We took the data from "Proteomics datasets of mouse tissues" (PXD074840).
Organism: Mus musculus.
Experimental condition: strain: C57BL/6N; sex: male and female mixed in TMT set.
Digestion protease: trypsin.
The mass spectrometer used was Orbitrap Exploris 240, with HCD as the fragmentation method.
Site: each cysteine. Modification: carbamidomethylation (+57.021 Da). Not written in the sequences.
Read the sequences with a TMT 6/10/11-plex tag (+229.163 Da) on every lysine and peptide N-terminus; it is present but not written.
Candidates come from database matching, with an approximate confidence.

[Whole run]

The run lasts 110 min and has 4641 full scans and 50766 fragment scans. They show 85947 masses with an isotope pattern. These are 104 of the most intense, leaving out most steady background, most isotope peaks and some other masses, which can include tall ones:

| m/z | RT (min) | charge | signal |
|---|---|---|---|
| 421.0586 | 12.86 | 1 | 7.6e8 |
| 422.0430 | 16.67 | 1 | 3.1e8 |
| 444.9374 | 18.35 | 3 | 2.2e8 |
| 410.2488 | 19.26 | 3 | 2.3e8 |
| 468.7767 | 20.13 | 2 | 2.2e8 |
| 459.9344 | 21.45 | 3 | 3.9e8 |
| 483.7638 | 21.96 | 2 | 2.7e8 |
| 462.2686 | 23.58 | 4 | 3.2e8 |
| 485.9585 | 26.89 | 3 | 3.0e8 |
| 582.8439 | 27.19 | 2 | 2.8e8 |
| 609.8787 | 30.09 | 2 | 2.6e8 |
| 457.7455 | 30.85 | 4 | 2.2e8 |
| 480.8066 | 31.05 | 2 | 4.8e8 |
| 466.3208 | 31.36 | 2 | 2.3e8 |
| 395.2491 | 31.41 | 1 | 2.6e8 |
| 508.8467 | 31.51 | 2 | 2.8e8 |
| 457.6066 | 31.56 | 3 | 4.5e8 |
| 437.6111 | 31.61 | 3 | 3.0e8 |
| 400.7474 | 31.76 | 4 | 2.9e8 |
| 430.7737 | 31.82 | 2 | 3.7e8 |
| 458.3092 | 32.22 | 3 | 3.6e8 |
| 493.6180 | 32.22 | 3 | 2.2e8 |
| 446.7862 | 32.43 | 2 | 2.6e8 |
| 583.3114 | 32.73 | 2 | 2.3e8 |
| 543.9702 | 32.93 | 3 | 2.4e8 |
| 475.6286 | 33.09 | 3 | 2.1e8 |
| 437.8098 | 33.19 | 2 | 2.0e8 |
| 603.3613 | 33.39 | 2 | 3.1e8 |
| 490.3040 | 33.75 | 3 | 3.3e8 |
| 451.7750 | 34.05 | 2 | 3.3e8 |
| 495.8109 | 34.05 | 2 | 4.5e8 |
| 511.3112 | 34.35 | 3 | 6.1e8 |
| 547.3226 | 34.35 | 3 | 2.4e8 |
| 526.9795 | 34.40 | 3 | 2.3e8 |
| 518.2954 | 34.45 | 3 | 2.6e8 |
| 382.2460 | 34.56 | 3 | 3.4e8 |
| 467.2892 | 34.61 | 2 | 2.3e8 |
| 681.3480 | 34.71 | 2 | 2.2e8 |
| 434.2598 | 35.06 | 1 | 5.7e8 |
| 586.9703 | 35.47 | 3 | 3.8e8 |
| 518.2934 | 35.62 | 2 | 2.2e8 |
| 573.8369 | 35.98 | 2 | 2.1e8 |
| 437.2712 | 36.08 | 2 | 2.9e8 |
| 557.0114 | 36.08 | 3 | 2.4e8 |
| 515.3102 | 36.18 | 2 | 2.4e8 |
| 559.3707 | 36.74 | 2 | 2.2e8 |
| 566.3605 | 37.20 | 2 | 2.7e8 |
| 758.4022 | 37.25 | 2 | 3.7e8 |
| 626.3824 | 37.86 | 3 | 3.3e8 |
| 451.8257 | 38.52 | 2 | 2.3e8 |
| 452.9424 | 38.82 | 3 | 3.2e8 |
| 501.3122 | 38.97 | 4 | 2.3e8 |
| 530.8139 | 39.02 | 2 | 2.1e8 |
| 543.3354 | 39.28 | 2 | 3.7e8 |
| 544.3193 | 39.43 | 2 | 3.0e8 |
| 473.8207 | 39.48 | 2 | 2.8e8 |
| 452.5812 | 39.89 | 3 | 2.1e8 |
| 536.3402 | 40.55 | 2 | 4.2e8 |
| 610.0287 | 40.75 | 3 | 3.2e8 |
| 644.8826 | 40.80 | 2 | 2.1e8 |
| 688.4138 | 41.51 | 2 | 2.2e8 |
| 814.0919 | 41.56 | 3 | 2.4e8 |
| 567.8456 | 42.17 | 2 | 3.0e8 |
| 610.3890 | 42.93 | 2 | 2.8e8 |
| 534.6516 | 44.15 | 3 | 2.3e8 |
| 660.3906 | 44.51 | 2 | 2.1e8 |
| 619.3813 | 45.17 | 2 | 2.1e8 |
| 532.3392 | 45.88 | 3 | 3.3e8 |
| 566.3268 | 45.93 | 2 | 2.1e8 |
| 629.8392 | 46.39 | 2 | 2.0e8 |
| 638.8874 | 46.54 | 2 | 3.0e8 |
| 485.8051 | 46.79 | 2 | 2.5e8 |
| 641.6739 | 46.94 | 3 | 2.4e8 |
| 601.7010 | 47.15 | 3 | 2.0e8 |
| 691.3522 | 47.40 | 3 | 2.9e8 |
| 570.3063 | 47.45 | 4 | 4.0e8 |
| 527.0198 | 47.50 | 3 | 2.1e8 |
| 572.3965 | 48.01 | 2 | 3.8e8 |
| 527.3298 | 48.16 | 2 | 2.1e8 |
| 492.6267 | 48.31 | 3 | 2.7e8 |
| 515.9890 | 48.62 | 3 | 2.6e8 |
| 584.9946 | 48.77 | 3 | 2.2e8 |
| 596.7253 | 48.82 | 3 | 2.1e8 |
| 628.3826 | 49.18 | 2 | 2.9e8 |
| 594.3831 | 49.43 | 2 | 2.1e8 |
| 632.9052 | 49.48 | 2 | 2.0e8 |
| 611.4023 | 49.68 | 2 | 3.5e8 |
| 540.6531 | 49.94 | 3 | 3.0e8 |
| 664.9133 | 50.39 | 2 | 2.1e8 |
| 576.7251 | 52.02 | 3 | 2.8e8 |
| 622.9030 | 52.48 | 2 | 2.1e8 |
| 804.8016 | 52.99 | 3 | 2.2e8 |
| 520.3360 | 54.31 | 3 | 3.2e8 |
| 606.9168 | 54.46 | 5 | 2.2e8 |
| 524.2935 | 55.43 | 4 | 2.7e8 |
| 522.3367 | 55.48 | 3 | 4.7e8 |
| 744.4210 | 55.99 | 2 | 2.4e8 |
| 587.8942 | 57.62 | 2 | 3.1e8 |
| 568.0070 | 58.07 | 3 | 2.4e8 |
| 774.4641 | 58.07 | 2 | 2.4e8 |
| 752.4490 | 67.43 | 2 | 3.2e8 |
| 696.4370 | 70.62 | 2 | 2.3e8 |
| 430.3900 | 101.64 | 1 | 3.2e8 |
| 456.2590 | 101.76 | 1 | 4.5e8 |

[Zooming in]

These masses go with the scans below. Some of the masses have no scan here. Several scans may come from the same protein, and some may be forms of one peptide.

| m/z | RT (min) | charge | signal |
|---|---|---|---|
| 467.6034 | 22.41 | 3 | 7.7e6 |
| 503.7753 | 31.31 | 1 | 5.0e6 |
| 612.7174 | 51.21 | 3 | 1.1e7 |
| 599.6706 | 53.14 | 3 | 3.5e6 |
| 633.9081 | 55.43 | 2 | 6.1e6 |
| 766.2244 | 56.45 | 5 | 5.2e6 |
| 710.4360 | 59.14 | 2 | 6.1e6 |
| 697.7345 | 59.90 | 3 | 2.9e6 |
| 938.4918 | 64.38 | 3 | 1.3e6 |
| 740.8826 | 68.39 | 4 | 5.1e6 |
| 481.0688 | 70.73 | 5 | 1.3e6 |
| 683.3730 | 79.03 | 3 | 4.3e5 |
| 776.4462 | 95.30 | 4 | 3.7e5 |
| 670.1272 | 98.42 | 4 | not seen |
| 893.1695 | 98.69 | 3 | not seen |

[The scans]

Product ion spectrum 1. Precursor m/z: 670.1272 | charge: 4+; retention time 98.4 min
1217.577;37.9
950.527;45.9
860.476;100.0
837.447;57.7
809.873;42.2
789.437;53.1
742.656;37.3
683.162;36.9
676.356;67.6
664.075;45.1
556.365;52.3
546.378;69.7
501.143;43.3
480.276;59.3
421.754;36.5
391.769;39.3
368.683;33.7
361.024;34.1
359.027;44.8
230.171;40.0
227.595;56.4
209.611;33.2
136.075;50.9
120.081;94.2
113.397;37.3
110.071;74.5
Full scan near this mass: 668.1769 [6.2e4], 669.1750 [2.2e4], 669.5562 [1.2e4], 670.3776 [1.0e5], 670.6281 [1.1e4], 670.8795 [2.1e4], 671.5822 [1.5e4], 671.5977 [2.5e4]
Peptide: AAIALLMDTFGCELLPWGIK
Confidence in the match: 0.60
Close rivals: none found
Peak labels: {"Imm-F": 120.081, "tag ion": 230.171, "y3": 546.378, "b4": 556.365}

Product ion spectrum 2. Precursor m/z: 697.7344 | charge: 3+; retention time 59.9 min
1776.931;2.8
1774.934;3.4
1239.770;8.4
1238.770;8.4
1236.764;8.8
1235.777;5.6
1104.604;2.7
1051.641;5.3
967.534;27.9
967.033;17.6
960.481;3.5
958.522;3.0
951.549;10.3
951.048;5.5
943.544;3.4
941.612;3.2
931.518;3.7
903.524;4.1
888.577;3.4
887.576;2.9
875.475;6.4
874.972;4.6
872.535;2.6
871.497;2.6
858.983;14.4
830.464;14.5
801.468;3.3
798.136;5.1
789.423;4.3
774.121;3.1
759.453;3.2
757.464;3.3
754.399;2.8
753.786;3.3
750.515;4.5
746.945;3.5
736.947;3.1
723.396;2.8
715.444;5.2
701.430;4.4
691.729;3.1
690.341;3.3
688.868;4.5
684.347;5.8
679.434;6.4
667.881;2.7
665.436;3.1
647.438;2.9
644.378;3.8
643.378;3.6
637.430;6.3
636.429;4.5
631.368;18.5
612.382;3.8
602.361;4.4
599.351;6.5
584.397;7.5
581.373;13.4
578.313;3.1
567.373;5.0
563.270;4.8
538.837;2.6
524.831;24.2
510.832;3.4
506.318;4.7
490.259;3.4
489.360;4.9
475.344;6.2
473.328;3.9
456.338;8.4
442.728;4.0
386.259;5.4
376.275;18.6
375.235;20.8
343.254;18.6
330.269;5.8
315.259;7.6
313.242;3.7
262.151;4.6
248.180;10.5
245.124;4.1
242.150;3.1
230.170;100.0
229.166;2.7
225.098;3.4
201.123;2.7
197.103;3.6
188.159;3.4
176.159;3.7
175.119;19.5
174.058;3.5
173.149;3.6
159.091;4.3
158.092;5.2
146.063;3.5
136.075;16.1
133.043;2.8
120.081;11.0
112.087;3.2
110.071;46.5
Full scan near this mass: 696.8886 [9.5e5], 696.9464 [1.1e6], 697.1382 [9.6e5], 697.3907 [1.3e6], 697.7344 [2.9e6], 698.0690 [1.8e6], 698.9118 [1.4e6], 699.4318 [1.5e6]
Peptide: LLQMDLTKAEDISR
Confidence in the match: 0.99
Close rivals: none found
Peak labels: {"Imm-R-NH3": 112.087, "y1-NH3": 158.092, "y1": 175.119, "tag ion": 230.170, "y2-NH3": 245.124, "y2": 262.151, "a1": 315.259, "b1": 343.254, "y3": 375.235, "b2": 456.338, "y4": 490.259, "b3-NH3": 567.373, "b3": 584.397, "y9^2": 631.368, "y6": 690.341, "precursor-H2O^3": 691.729, "b8^2": 701.430, "b9^2": 736.947, "y11^2": 754.399, "b10^2": 801.468, "b5": 830.464, "b11^2": 858.983, "y13^2": 874.972, "y13^2 M+1": 875.475, "b6": 943.544}

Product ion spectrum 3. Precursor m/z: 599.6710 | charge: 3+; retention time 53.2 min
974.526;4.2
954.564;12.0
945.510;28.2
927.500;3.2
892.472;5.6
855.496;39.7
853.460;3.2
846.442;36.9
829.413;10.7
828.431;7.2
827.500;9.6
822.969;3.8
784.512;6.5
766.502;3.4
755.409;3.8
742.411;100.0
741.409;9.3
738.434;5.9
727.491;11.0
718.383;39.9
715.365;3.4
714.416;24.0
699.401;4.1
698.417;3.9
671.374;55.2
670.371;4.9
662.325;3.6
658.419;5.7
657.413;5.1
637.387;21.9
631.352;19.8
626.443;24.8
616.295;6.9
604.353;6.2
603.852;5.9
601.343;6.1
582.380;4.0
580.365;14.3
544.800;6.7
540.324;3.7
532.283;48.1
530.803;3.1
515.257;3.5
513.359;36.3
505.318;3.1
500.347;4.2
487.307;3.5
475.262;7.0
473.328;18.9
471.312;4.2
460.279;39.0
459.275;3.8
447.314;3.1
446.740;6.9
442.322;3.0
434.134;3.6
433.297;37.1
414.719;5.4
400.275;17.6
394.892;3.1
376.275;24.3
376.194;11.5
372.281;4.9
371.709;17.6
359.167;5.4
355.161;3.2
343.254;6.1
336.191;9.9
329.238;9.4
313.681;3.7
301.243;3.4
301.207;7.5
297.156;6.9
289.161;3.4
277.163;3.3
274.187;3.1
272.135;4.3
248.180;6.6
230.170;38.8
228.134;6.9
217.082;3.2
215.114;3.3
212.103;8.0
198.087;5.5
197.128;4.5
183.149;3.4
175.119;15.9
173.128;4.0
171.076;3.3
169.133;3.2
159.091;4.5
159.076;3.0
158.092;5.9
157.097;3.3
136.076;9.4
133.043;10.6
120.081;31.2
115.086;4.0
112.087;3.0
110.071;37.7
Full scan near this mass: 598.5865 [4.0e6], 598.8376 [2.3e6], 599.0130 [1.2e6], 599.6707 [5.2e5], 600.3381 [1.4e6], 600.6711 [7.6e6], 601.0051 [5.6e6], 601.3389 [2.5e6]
Peptide: AVLITGCDTGFGK
Confidence in the match: 0.99
Close rivals: none found
Peak labels: {"Imm-F": 120.081, "Imm-C(cam)": 133.043, "tag ion": 230.170, "b1": 301.207, "a2": 372.281, "y1": 376.275, "b2": 400.275, "y2": 433.297, "int. TGCD": 434.134, "b3": 513.359, "y3": 580.365, "b4": 626.443, "y4": 637.387, "b5": 727.491, "y5": 738.434, "b6-H2O": 766.502, "b6": 784.512, "y6": 853.460}
Probable co-eluting peptide: VMPNAIVQSVGVSGGR/3 at m/z 600.67, with y1 175.119, y3 289.161, y4 376.194, b2 460.279, y5 475.262, y6 532.283, y7 631.352, b4 671.374, y8 718.383, b5 742.411, y9 846.442, b6 855.496, y10 945.510, b7 954.564

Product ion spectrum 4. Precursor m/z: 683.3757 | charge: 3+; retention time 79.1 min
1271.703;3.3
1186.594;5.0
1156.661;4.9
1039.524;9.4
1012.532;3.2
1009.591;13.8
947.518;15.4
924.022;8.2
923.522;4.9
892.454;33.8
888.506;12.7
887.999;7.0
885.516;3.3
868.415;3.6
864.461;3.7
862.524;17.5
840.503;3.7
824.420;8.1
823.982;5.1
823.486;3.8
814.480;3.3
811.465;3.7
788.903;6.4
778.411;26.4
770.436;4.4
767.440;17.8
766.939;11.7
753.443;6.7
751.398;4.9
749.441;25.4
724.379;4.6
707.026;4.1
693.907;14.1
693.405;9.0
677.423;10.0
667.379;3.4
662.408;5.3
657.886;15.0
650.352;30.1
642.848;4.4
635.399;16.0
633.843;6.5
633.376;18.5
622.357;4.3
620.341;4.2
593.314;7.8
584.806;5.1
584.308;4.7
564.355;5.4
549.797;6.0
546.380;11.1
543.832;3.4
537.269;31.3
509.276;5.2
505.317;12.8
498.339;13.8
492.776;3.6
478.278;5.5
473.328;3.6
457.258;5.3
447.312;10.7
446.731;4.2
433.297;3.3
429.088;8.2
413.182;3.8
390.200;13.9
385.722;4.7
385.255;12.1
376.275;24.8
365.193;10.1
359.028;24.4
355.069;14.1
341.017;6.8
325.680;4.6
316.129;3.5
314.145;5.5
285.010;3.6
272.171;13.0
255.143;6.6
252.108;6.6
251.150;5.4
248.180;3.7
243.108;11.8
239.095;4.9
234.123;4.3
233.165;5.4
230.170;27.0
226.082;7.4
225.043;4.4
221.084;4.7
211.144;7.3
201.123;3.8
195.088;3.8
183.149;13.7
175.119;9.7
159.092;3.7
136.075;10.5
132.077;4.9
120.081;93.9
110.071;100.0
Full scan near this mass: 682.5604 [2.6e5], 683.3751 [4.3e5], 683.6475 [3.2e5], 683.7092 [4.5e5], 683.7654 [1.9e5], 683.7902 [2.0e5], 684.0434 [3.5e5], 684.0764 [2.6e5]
Peptide: CFLQNFFINHLLPR
Confidence in the match: 0.99
Close rivals: none found
Peak labels: {"Imm-H": 110.071, "Imm-F": 120.081, "y1": 175.119, "int. LP-CO": 183.149, "int. LP": 211.144, "tag ion": 230.170, "int. QN": 243.108, "int. HL": 251.150, "int. NH": 252.108, "y2-NH3": 255.143, "y2": 272.171, "int. INH": 365.193, "y3": 385.255, "b1": 390.200, "int. INHL": 478.278, "y4": 498.339, "a2": 509.276, "b2": 537.269, "a3": 622.357, "y5": 635.399, "b3": 650.352, "y6": 749.441, "b4": 778.411, "y7": 862.524, "a5": 864.461, "b5": 892.454, "y8": 1009.591, "b6": 1039.524, "y9": 1156.661, "b7": 1186.594}

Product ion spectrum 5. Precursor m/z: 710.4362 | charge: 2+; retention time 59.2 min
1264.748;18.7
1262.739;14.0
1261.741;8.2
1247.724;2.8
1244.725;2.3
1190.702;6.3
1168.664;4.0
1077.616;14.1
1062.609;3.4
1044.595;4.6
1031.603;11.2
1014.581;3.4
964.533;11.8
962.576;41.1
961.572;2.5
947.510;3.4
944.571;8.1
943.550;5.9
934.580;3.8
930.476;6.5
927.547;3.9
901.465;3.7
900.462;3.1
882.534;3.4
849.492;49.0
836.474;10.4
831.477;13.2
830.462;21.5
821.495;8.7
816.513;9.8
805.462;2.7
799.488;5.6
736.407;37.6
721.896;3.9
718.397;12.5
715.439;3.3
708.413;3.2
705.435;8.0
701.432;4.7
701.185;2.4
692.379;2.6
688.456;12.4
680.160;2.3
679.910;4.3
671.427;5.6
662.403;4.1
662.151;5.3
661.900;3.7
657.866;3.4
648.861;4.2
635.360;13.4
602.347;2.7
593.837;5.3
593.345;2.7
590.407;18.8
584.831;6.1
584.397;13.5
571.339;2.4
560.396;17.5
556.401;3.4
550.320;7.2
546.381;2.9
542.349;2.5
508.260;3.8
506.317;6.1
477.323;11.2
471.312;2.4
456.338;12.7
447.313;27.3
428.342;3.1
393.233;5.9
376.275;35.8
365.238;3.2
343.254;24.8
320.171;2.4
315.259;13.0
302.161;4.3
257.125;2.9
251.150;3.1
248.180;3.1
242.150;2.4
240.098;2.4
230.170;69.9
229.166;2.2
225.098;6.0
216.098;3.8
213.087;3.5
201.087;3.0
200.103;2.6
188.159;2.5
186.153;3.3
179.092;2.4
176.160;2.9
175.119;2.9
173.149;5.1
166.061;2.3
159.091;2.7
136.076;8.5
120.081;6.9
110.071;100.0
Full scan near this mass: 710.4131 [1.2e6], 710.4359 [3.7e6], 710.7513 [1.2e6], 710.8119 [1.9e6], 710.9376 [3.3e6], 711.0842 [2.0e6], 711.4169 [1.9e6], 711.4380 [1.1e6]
Against scan 2, this peptide measures about 671.32 Da lighter. Recurring here: that scan's b1, b2, b3, b5 and b6.
Peptide: LLQMDLTK
Confidence in the match: 0.99
Close rivals: none found
Peak labels: {"tag ion": 230.170, "a1": 315.259, "b1": 343.254, "y1": 376.275, "a2": 428.342, "b2": 456.338, "y2": 477.323, "a3": 556.401, "b3": 584.397, "y3": 590.407, "precursor-H2O^2": 701.432, "y4": 705.435, "b4": 715.439, "b5": 830.462, "y5": 836.474, "b6": 943.550, "y6-NH3": 947.510, "y6": 964.533, "b7": 1044.595, "y7": 1077.616}

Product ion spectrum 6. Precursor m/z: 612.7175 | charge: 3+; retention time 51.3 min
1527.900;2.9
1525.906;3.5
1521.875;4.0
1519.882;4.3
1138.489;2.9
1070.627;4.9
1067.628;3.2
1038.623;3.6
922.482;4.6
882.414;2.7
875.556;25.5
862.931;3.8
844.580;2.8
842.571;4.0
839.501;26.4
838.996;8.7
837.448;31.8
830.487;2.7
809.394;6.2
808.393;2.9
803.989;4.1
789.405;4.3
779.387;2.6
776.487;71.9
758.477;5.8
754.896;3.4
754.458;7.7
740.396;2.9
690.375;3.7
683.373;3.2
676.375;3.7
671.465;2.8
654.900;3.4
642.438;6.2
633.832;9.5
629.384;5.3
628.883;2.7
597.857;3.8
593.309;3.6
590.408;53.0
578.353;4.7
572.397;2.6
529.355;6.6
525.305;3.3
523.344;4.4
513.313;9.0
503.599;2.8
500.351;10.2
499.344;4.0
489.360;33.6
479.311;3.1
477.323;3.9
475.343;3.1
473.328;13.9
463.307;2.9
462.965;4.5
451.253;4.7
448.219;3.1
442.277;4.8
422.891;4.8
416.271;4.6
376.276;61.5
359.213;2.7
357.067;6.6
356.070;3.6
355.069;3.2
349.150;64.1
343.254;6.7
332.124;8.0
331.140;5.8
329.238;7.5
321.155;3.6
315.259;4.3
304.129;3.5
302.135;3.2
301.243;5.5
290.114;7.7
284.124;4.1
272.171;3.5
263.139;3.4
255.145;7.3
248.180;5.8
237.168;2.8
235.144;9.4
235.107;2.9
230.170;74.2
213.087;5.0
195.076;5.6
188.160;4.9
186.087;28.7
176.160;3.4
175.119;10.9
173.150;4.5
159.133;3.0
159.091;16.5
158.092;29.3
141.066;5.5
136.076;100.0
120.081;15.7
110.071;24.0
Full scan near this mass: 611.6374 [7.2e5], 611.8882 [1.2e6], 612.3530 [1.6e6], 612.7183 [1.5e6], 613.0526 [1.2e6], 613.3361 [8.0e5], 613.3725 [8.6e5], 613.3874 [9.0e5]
Peptide: VSIIKPGCFK
Confidence in the match: 0.99
Close rivals: none found
Peak labels: {"Imm-F": 120.081, "tag ion": 230.170, "a1": 301.243, "b1": 329.238, "y1": 376.276, "b2": 416.271, "b5^2": 500.351, "y2": 523.344, "b3": 529.355, "y6^2": 597.857, "b4": 642.438, "y3": 683.373, "y4": 740.396, "y9^2": 754.458, "y5": 837.448}

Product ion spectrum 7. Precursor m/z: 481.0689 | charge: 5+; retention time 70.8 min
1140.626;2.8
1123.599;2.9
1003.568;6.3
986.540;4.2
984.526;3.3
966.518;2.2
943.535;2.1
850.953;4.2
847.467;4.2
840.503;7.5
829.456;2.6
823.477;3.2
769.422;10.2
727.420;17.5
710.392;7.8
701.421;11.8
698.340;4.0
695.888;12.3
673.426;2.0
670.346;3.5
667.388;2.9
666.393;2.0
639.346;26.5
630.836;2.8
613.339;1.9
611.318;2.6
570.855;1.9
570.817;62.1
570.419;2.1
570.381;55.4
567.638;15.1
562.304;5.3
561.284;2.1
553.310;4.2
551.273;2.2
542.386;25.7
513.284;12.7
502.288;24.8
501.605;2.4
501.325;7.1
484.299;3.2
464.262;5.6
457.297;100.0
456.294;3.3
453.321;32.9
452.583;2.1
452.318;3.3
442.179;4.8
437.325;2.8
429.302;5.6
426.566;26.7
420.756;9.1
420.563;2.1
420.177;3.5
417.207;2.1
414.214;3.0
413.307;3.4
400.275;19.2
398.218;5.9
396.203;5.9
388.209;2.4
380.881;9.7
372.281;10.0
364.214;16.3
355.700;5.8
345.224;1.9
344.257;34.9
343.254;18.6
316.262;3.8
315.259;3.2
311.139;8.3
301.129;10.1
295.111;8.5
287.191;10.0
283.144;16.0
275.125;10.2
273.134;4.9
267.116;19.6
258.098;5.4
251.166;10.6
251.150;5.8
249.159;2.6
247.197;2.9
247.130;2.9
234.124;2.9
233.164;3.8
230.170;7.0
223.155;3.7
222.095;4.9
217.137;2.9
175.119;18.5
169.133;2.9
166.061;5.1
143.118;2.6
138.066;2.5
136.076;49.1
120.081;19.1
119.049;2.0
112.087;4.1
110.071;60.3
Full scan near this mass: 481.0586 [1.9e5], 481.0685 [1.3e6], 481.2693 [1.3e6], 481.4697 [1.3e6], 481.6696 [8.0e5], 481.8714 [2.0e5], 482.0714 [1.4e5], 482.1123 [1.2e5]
Peptide: GLGLMYFIHHYLPEGLRR
Confidence in the match: 0.99
Close rivals: none found
Peak labels: {"Imm-H": 110.071, "Imm-R-NH3": 112.087, "Imm-F": 120.081, "Imm-Y": 136.076, "y1": 175.119, "int. IH-CO": 223.155, "tag ion": 230.170, "int. HH-CO": 247.130, "int. IH": 251.150, "y4^2": 251.166, "int. MY-CO": 267.116, "int. HY-CO": 273.134, "int. HH": 275.125, "int. YF-CO": 283.144, "b1": 287.191, "int. MY": 295.111, "int. HY": 301.129, "int. YF": 311.139, "y6-NH3^2": 355.700, "y6^2": 364.214, "a2": 372.281, "y9^3": 380.881, "int. IHH": 388.209, "int. FIH": 398.218, "b2": 400.275, "int. HYL": 414.214, "y7^2": 420.756, "y10^3": 426.566, "a3": 429.302, "int. MYF": 442.179, "b3": 457.297, "y11^3": 464.262, "y4-NH3": 484.299, "y4": 501.325, "y8^2": 502.288, "y12^3": 513.284, "a4": 542.386, "int. IHHY": 551.273, "int. PEGLR": 553.310, "int. YFIH": 561.284, "y9-NH3^2": 562.304, "y13^3": 567.638, "b4": 570.381, "y9^2": 570.817, "y14^3": 611.318, "y5-NH3": 613.339, "y10-NH3^2": 630.836, "y10^2": 639.346, "a5": 673.426, "y11^2": 695.888, "b5": 701.421, "y6-NH3": 710.392, "y6": 727.420, "y12^2": 769.422, "y7-NH3": 823.477, "y7": 840.503, "y13^2": 850.953, "y8-NH3": 986.540, "y8": 1003.568, "y9-NH3": 1123.599, "y9": 1140.626}

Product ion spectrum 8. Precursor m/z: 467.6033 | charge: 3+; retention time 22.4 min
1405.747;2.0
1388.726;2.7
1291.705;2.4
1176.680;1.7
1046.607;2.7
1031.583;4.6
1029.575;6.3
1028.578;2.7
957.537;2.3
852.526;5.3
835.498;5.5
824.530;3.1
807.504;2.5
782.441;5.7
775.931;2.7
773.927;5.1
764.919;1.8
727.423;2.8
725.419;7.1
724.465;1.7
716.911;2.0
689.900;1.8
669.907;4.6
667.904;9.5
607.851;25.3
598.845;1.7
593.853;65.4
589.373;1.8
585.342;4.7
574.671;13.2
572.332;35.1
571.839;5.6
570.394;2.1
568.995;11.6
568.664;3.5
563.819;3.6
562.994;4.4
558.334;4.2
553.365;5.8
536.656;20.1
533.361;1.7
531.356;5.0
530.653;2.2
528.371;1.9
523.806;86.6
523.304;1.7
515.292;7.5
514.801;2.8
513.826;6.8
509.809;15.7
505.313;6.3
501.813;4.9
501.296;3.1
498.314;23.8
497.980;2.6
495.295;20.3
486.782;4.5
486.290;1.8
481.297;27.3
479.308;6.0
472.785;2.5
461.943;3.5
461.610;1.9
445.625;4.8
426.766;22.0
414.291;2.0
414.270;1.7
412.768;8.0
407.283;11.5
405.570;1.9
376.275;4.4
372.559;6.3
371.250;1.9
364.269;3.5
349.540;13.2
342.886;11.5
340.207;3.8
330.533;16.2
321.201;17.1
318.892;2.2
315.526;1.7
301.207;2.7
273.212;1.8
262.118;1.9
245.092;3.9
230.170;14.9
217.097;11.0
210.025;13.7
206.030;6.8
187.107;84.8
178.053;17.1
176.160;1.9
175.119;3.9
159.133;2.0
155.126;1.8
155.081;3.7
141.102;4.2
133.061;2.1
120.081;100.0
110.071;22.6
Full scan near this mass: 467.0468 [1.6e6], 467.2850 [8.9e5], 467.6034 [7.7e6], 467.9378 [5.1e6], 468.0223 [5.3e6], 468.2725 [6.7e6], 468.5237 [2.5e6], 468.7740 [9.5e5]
Peptide: ALRPGQHGPAPA
Confidence in the match: 0.99
Close rivals: none found
Peak labels: {"Imm-H": 110.071, "y2": 187.107, "tag ion": 230.170, "a1": 273.212, "b1": 301.207, "b2": 414.291, "b6^2": 426.766, "b7-H2O^2": 486.290, "b7-NH3^2": 486.782, "b7^2": 495.295, "b8-H2O^2": 514.801, "b8-NH3^2": 515.292, "b8^2": 523.806, "b3-NH3": 553.365, "b9-NH3^2": 563.819, "b3": 570.394, "b9^2": 572.332, "b10-H2O^2": 598.845, "b10^2": 607.851, "b5": 724.465, "a6": 824.530, "b6-NH3": 835.498, "b6": 852.526, "b8-NH3": 1029.575, "b8": 1046.607}

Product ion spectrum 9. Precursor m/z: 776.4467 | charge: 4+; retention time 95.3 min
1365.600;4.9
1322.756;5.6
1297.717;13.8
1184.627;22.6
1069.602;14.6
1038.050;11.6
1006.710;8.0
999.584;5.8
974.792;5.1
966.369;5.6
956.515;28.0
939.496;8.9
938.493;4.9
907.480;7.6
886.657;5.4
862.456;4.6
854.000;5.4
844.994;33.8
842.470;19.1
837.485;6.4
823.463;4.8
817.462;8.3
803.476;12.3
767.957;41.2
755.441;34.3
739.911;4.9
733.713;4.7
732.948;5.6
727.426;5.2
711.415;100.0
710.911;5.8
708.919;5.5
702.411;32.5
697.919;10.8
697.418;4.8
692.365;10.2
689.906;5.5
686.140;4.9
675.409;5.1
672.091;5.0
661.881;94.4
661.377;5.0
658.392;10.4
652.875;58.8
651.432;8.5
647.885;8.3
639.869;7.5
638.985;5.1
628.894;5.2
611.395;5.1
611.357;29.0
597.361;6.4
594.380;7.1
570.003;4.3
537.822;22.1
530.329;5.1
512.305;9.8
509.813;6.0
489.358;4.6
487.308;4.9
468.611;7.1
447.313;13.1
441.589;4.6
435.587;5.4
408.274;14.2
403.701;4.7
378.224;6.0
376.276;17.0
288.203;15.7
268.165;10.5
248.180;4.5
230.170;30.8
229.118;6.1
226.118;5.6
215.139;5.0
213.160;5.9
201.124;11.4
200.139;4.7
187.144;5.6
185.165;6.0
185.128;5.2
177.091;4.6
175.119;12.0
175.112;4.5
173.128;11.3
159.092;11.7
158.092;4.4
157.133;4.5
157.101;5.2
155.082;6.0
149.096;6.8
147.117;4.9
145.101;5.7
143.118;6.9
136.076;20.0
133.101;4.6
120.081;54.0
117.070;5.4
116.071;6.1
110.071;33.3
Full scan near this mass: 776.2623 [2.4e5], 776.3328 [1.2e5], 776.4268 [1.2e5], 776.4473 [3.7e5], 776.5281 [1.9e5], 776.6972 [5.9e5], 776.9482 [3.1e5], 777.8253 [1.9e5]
Peptide: KLDAMGFTVLATVLDLNSPGALELR
Confidence in the match: 0.99
Close rivals: none found
Peak labels: {"Imm-F": 120.081, "int. PG": 155.082, "int. LA-CO": 157.133, "y1-NH3": 158.092, "int. TV-CO": 173.128, "y1": 175.119, "int. LA": 185.128, "int. VL-CO": 185.165, "int. TV": 201.124, "int. VL": 213.160, "int. PGA": 226.118, "int. LD": 229.118, "tag ion": 230.170, "y2": 288.203, "y7^2": 378.224, "b3^2": 408.274, "y4": 530.329, "b6^2": 537.822, "b7^2": 611.357, "b8-H2O^2": 652.875, "y6": 658.392, "b8^2": 661.881, "b9-H2O^2": 702.411, "b9^2": 711.415, "y7": 755.441, "b10^2": 767.957, "b11^2": 803.476, "y8": 842.470, "b12-H2O^2": 844.994, "b12^2": 854.000, "y9-NH3": 939.496, "y9": 956.515, "y10": 1069.602, "y11": 1184.627, "y12": 1297.717, "b8": 1322.756}

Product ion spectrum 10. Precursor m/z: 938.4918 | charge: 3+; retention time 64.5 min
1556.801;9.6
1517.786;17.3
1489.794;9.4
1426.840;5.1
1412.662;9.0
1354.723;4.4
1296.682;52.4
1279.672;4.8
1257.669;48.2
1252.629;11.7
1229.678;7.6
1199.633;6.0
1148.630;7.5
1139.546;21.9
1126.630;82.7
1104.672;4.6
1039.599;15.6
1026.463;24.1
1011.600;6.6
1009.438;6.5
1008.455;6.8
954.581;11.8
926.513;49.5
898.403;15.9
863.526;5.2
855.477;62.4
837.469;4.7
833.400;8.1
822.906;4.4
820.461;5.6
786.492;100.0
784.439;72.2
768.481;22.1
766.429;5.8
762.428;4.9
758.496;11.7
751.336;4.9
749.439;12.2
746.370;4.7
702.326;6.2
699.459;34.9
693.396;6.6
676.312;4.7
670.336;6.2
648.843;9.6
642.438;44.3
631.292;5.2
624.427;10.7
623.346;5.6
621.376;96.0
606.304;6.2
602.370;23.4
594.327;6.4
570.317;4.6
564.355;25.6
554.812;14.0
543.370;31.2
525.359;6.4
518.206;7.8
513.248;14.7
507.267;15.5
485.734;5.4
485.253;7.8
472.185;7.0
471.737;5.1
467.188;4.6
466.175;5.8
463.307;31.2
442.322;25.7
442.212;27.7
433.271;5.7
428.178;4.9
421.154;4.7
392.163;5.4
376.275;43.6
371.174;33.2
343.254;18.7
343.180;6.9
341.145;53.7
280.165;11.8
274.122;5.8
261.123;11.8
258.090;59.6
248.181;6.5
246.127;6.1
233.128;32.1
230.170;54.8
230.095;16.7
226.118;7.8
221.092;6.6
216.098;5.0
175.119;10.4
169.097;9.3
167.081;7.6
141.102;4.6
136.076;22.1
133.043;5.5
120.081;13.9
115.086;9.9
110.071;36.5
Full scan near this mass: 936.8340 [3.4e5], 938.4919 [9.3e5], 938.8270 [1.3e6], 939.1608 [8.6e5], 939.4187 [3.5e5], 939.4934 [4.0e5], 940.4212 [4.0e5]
Peptide: IVTVGSPAGDMPYPCLAAYGTSK
Confidence in the match: 0.99
Close rivals: none found
Peak labels: {"Imm-C(cam)": 133.043, "Imm-Y": 136.076, "int. PA-CO": 141.102, "int. PA": 169.097, "int. YG": 221.092, "int. PAG": 226.118, "int. PC-CO": 230.095, "tag ion": 230.170, "int. PY-CO": 233.128, "int. CL-CO": 246.127, "int. PC": 258.090, "int. PY": 261.123, "int. CL": 274.122, "int. PAGD": 341.145, "b1": 343.254, "int. PCL": 371.174, "y1": 376.275, "int. MPY": 392.163, "int. YPC": 421.154, "int. PCLA": 442.212, "b2": 442.322, "y2": 463.307, "int. PAGDM": 472.185, "int. PCLAA": 513.248, "int. PYPC": 518.206, "b3-H2O": 525.359, "b3": 543.370, "y3": 564.355, "y4": 621.376, "b4-H2O": 624.427, "int. PYPCL": 631.292, "b4": 642.438, "y10^2": 648.843, "int. PCLAAY": 676.312, "b5": 699.459, "int. PYPCLA": 702.326, "a6": 758.496, "y5-H2O": 766.429, "b6-H2O": 768.481, "y5": 784.439, "b6": 786.492, "y6-H2O": 837.469, "y6": 855.477, "y7": 926.513, "b8": 954.581, "b9": 1011.600, "y8": 1039.599, "b10": 1126.630, "y9": 1199.633, "a11": 1229.678, "b11": 1257.669, "y10": 1296.682, "b12": 1354.723, "a13": 1489.794, "b13": 1517.786, "y12": 1556.801}

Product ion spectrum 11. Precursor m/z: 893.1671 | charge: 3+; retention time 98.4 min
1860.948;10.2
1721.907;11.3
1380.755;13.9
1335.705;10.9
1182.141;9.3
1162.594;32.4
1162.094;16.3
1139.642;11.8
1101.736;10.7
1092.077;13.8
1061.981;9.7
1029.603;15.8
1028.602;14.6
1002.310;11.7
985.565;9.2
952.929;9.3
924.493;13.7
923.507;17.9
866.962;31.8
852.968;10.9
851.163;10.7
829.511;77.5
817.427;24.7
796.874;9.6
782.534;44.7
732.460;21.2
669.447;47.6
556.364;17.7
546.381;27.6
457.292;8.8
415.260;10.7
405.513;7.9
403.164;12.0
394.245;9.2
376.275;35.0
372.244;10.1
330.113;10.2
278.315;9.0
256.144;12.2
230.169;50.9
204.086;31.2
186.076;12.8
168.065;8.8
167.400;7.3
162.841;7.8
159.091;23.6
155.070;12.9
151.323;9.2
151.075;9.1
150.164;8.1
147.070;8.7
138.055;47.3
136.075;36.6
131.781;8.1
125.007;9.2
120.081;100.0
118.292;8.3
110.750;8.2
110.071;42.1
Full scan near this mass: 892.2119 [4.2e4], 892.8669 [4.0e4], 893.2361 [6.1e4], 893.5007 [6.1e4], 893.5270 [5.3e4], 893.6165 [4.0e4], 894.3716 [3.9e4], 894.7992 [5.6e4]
Peptide: AAIALLMDTFGCELLPWGIK
Confidence in the match: 0.90
Close rivals: none found
Peak labels: {"Imm-F": 120.081, "Imm-W": 159.091, "tag ion": 230.169, "b2": 372.244, "y1": 376.275, "int. CEL": 403.164, "y5^2": 415.260, "y3": 546.381, "b4": 556.364, "b5": 669.447, "y4": 732.460, "b6": 782.534, "y5": 829.511, "b8": 1028.602, "b8 M+1": 1029.603}

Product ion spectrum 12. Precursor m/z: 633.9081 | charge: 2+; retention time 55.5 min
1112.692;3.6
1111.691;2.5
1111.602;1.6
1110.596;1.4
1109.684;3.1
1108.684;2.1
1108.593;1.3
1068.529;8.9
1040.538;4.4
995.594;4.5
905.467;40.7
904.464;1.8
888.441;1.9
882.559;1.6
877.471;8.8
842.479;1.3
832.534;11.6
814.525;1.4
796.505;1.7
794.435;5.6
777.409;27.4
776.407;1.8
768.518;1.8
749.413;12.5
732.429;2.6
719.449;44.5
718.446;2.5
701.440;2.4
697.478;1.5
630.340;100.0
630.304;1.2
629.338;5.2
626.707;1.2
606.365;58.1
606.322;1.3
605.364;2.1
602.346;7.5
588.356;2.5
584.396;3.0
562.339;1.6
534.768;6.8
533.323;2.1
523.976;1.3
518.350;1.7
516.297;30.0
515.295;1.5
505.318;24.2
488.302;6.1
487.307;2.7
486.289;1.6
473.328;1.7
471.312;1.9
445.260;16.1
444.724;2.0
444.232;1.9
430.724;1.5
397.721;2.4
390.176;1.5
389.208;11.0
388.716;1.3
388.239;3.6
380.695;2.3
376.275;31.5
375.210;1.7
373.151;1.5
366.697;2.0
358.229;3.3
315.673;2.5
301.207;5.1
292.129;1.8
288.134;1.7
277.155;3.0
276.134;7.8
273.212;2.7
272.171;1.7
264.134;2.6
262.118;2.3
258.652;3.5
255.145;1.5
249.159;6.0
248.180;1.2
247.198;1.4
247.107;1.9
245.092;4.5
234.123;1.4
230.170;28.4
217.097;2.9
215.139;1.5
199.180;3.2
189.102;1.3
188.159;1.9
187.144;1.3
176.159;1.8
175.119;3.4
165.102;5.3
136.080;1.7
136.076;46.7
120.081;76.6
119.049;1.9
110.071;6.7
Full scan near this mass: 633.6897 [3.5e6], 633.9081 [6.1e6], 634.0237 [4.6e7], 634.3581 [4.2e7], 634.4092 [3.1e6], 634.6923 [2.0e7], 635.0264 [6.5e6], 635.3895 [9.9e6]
Peptide: QLLLANIPR
Confidence in the match: 0.90
Close rivals: none found
Peak labels: {"y1": 175.119, "tag ion": 230.170, "y2-NH3": 255.145, "y2": 272.171, "y5-NH3^2": 277.155, "b1": 358.229, "b2": 471.312, "b3": 584.396, "b4": 697.478, "b5": 768.518, "y7": 796.505, "b6": 882.559}

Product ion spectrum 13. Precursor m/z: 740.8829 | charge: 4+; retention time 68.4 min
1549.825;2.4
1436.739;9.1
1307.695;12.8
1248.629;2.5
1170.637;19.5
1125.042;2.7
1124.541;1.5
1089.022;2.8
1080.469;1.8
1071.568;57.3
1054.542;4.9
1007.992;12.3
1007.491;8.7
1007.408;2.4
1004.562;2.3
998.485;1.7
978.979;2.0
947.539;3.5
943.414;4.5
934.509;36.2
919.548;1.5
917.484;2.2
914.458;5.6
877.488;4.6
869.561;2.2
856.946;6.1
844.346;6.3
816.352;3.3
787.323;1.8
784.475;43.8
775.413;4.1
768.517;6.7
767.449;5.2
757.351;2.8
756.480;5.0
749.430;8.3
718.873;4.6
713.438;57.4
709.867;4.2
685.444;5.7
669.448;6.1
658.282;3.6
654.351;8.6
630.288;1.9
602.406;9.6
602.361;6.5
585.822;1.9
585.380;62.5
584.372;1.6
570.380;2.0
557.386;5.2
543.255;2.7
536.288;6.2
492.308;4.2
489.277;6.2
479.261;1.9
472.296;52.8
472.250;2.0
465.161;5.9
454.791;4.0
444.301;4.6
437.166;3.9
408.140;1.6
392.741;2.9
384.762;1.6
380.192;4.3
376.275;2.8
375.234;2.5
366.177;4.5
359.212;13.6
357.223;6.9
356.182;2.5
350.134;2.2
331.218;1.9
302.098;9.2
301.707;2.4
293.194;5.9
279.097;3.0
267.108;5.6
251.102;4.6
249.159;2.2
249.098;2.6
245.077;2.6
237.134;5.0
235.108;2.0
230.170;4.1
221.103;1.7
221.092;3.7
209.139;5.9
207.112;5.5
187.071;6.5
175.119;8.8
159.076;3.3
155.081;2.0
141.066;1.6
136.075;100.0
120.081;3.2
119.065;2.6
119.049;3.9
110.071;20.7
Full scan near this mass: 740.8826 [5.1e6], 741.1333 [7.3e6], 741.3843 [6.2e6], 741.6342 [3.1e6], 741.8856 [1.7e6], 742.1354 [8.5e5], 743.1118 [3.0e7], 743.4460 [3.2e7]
Peptide: ELLQAYGEDYIEHVHGQFLNSLR
Confidence in the match: 0.99
Close rivals: none found
Peak labels: {"Imm-H": 110.071, "Imm-F": 120.081, "Imm-Y": 136.075, "int. GE-CO": 159.076, "y1": 175.119, "int. GE": 187.071, "int. AY-CO": 207.112, "int. HV-CO": 209.139, "int. YG": 221.092, "tag ion": 230.170, "int. AY": 235.108, "int. HV": 237.134, "int. ED": 245.077, "int. EH-H2O": 249.098, "int. DY-CO": 251.102, "int. EH": 267.108, "int. DY": 279.097, "int. GED": 302.098, "a1": 331.218, "int. YGE": 350.134, "y3-H2O": 357.223, "b1": 359.212, "int. EHV": 366.177, "y3": 375.234, "int. IEH": 380.192, "int. EDY": 408.140, "a2": 444.301, "int. YGED": 465.161, "y4-NH3": 472.250, "b2": 472.296, "int. IEHV": 479.261, "y4": 489.277, "y9^2": 536.288, "int. YIEH": 543.255, "a3": 557.386, "b3": 585.380, "y10^2": 585.822, "y5": 602.361, "y11^2": 654.351, "a4": 685.444, "y12-H2O^2": 709.867, "b4": 713.438, "y12^2": 718.873, "y6": 749.430, "a5": 756.480, "b5-NH3": 767.449, "y13^2": 775.413, "b5": 784.475, "y14^2": 856.946, "y7": 877.488, "y15^2": 914.458, "y8-NH3": 917.484, "a6": 919.548, "y8": 934.509, "b6": 947.539, "y16^2": 978.979, "y17-H2O^2": 998.485, "b7": 1004.562, "y17^2": 1007.491, "y17^2 M+1": 1007.992, "y9-NH3": 1054.542, "y9": 1071.568, "y18^2": 1089.022, "y19^2": 1124.541, "y19^2 M+1": 1125.042, "y10": 1170.637, "b9": 1248.629, "y11": 1307.695, "y12": 1436.739, "y13": 1549.825}

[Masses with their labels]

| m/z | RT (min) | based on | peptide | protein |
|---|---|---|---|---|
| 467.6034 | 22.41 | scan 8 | ALRPGQHGPAPA | Hsd11b2 |
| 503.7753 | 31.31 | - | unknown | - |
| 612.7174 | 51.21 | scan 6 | VSIIKPGCFK | Hsd11b2 |
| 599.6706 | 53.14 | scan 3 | AVLITGCDTGFGK | Hsd11b2 |
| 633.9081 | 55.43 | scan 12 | QLLLANIPR | Hsd11b2 |
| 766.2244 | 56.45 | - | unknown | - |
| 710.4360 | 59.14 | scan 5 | LLQMDLTK | Hsd11b2 |
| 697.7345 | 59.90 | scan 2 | LLQMDLTKAEDISR | Hsd11b2 |
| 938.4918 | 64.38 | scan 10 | IVTVGSPAGDMPYPCLAAYGTSK | Hsd11b2 |
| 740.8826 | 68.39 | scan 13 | ELLQAYGEDYIEHVHGQFLNSLR | Hsd11b2 |
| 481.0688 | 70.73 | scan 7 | GLGLMYFIHHYLPEGLRR | Hsd11b2 |
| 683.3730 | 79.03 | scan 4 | CFLQNFFINHLLPR | Hsd11b2 |
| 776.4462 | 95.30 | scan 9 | KLDAMGFTVLATVLDLNSPGALELR | Hsd11b2 |
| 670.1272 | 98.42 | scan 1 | AAIALLMDTFGCELLPWGIK (uncertain) | Hsd11b2, if the peptide is right |
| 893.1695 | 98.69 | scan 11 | AAIALLMDTFGCELLPWGIK | Hsd11b2 |

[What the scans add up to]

- Scans 2, 3, 4, 5, 6, 7, 8, 9, 10, 11, 12 and 13: 12 peptides of 11-beta-hydroxysteroid dehydrogenase type 2 (Hsd11b2, P51661). These scans cover residues 84-96, 101-125, 134-147, 214-266, 281-312 and 343-386 of its 386 residues. Scan 1 may belong here too.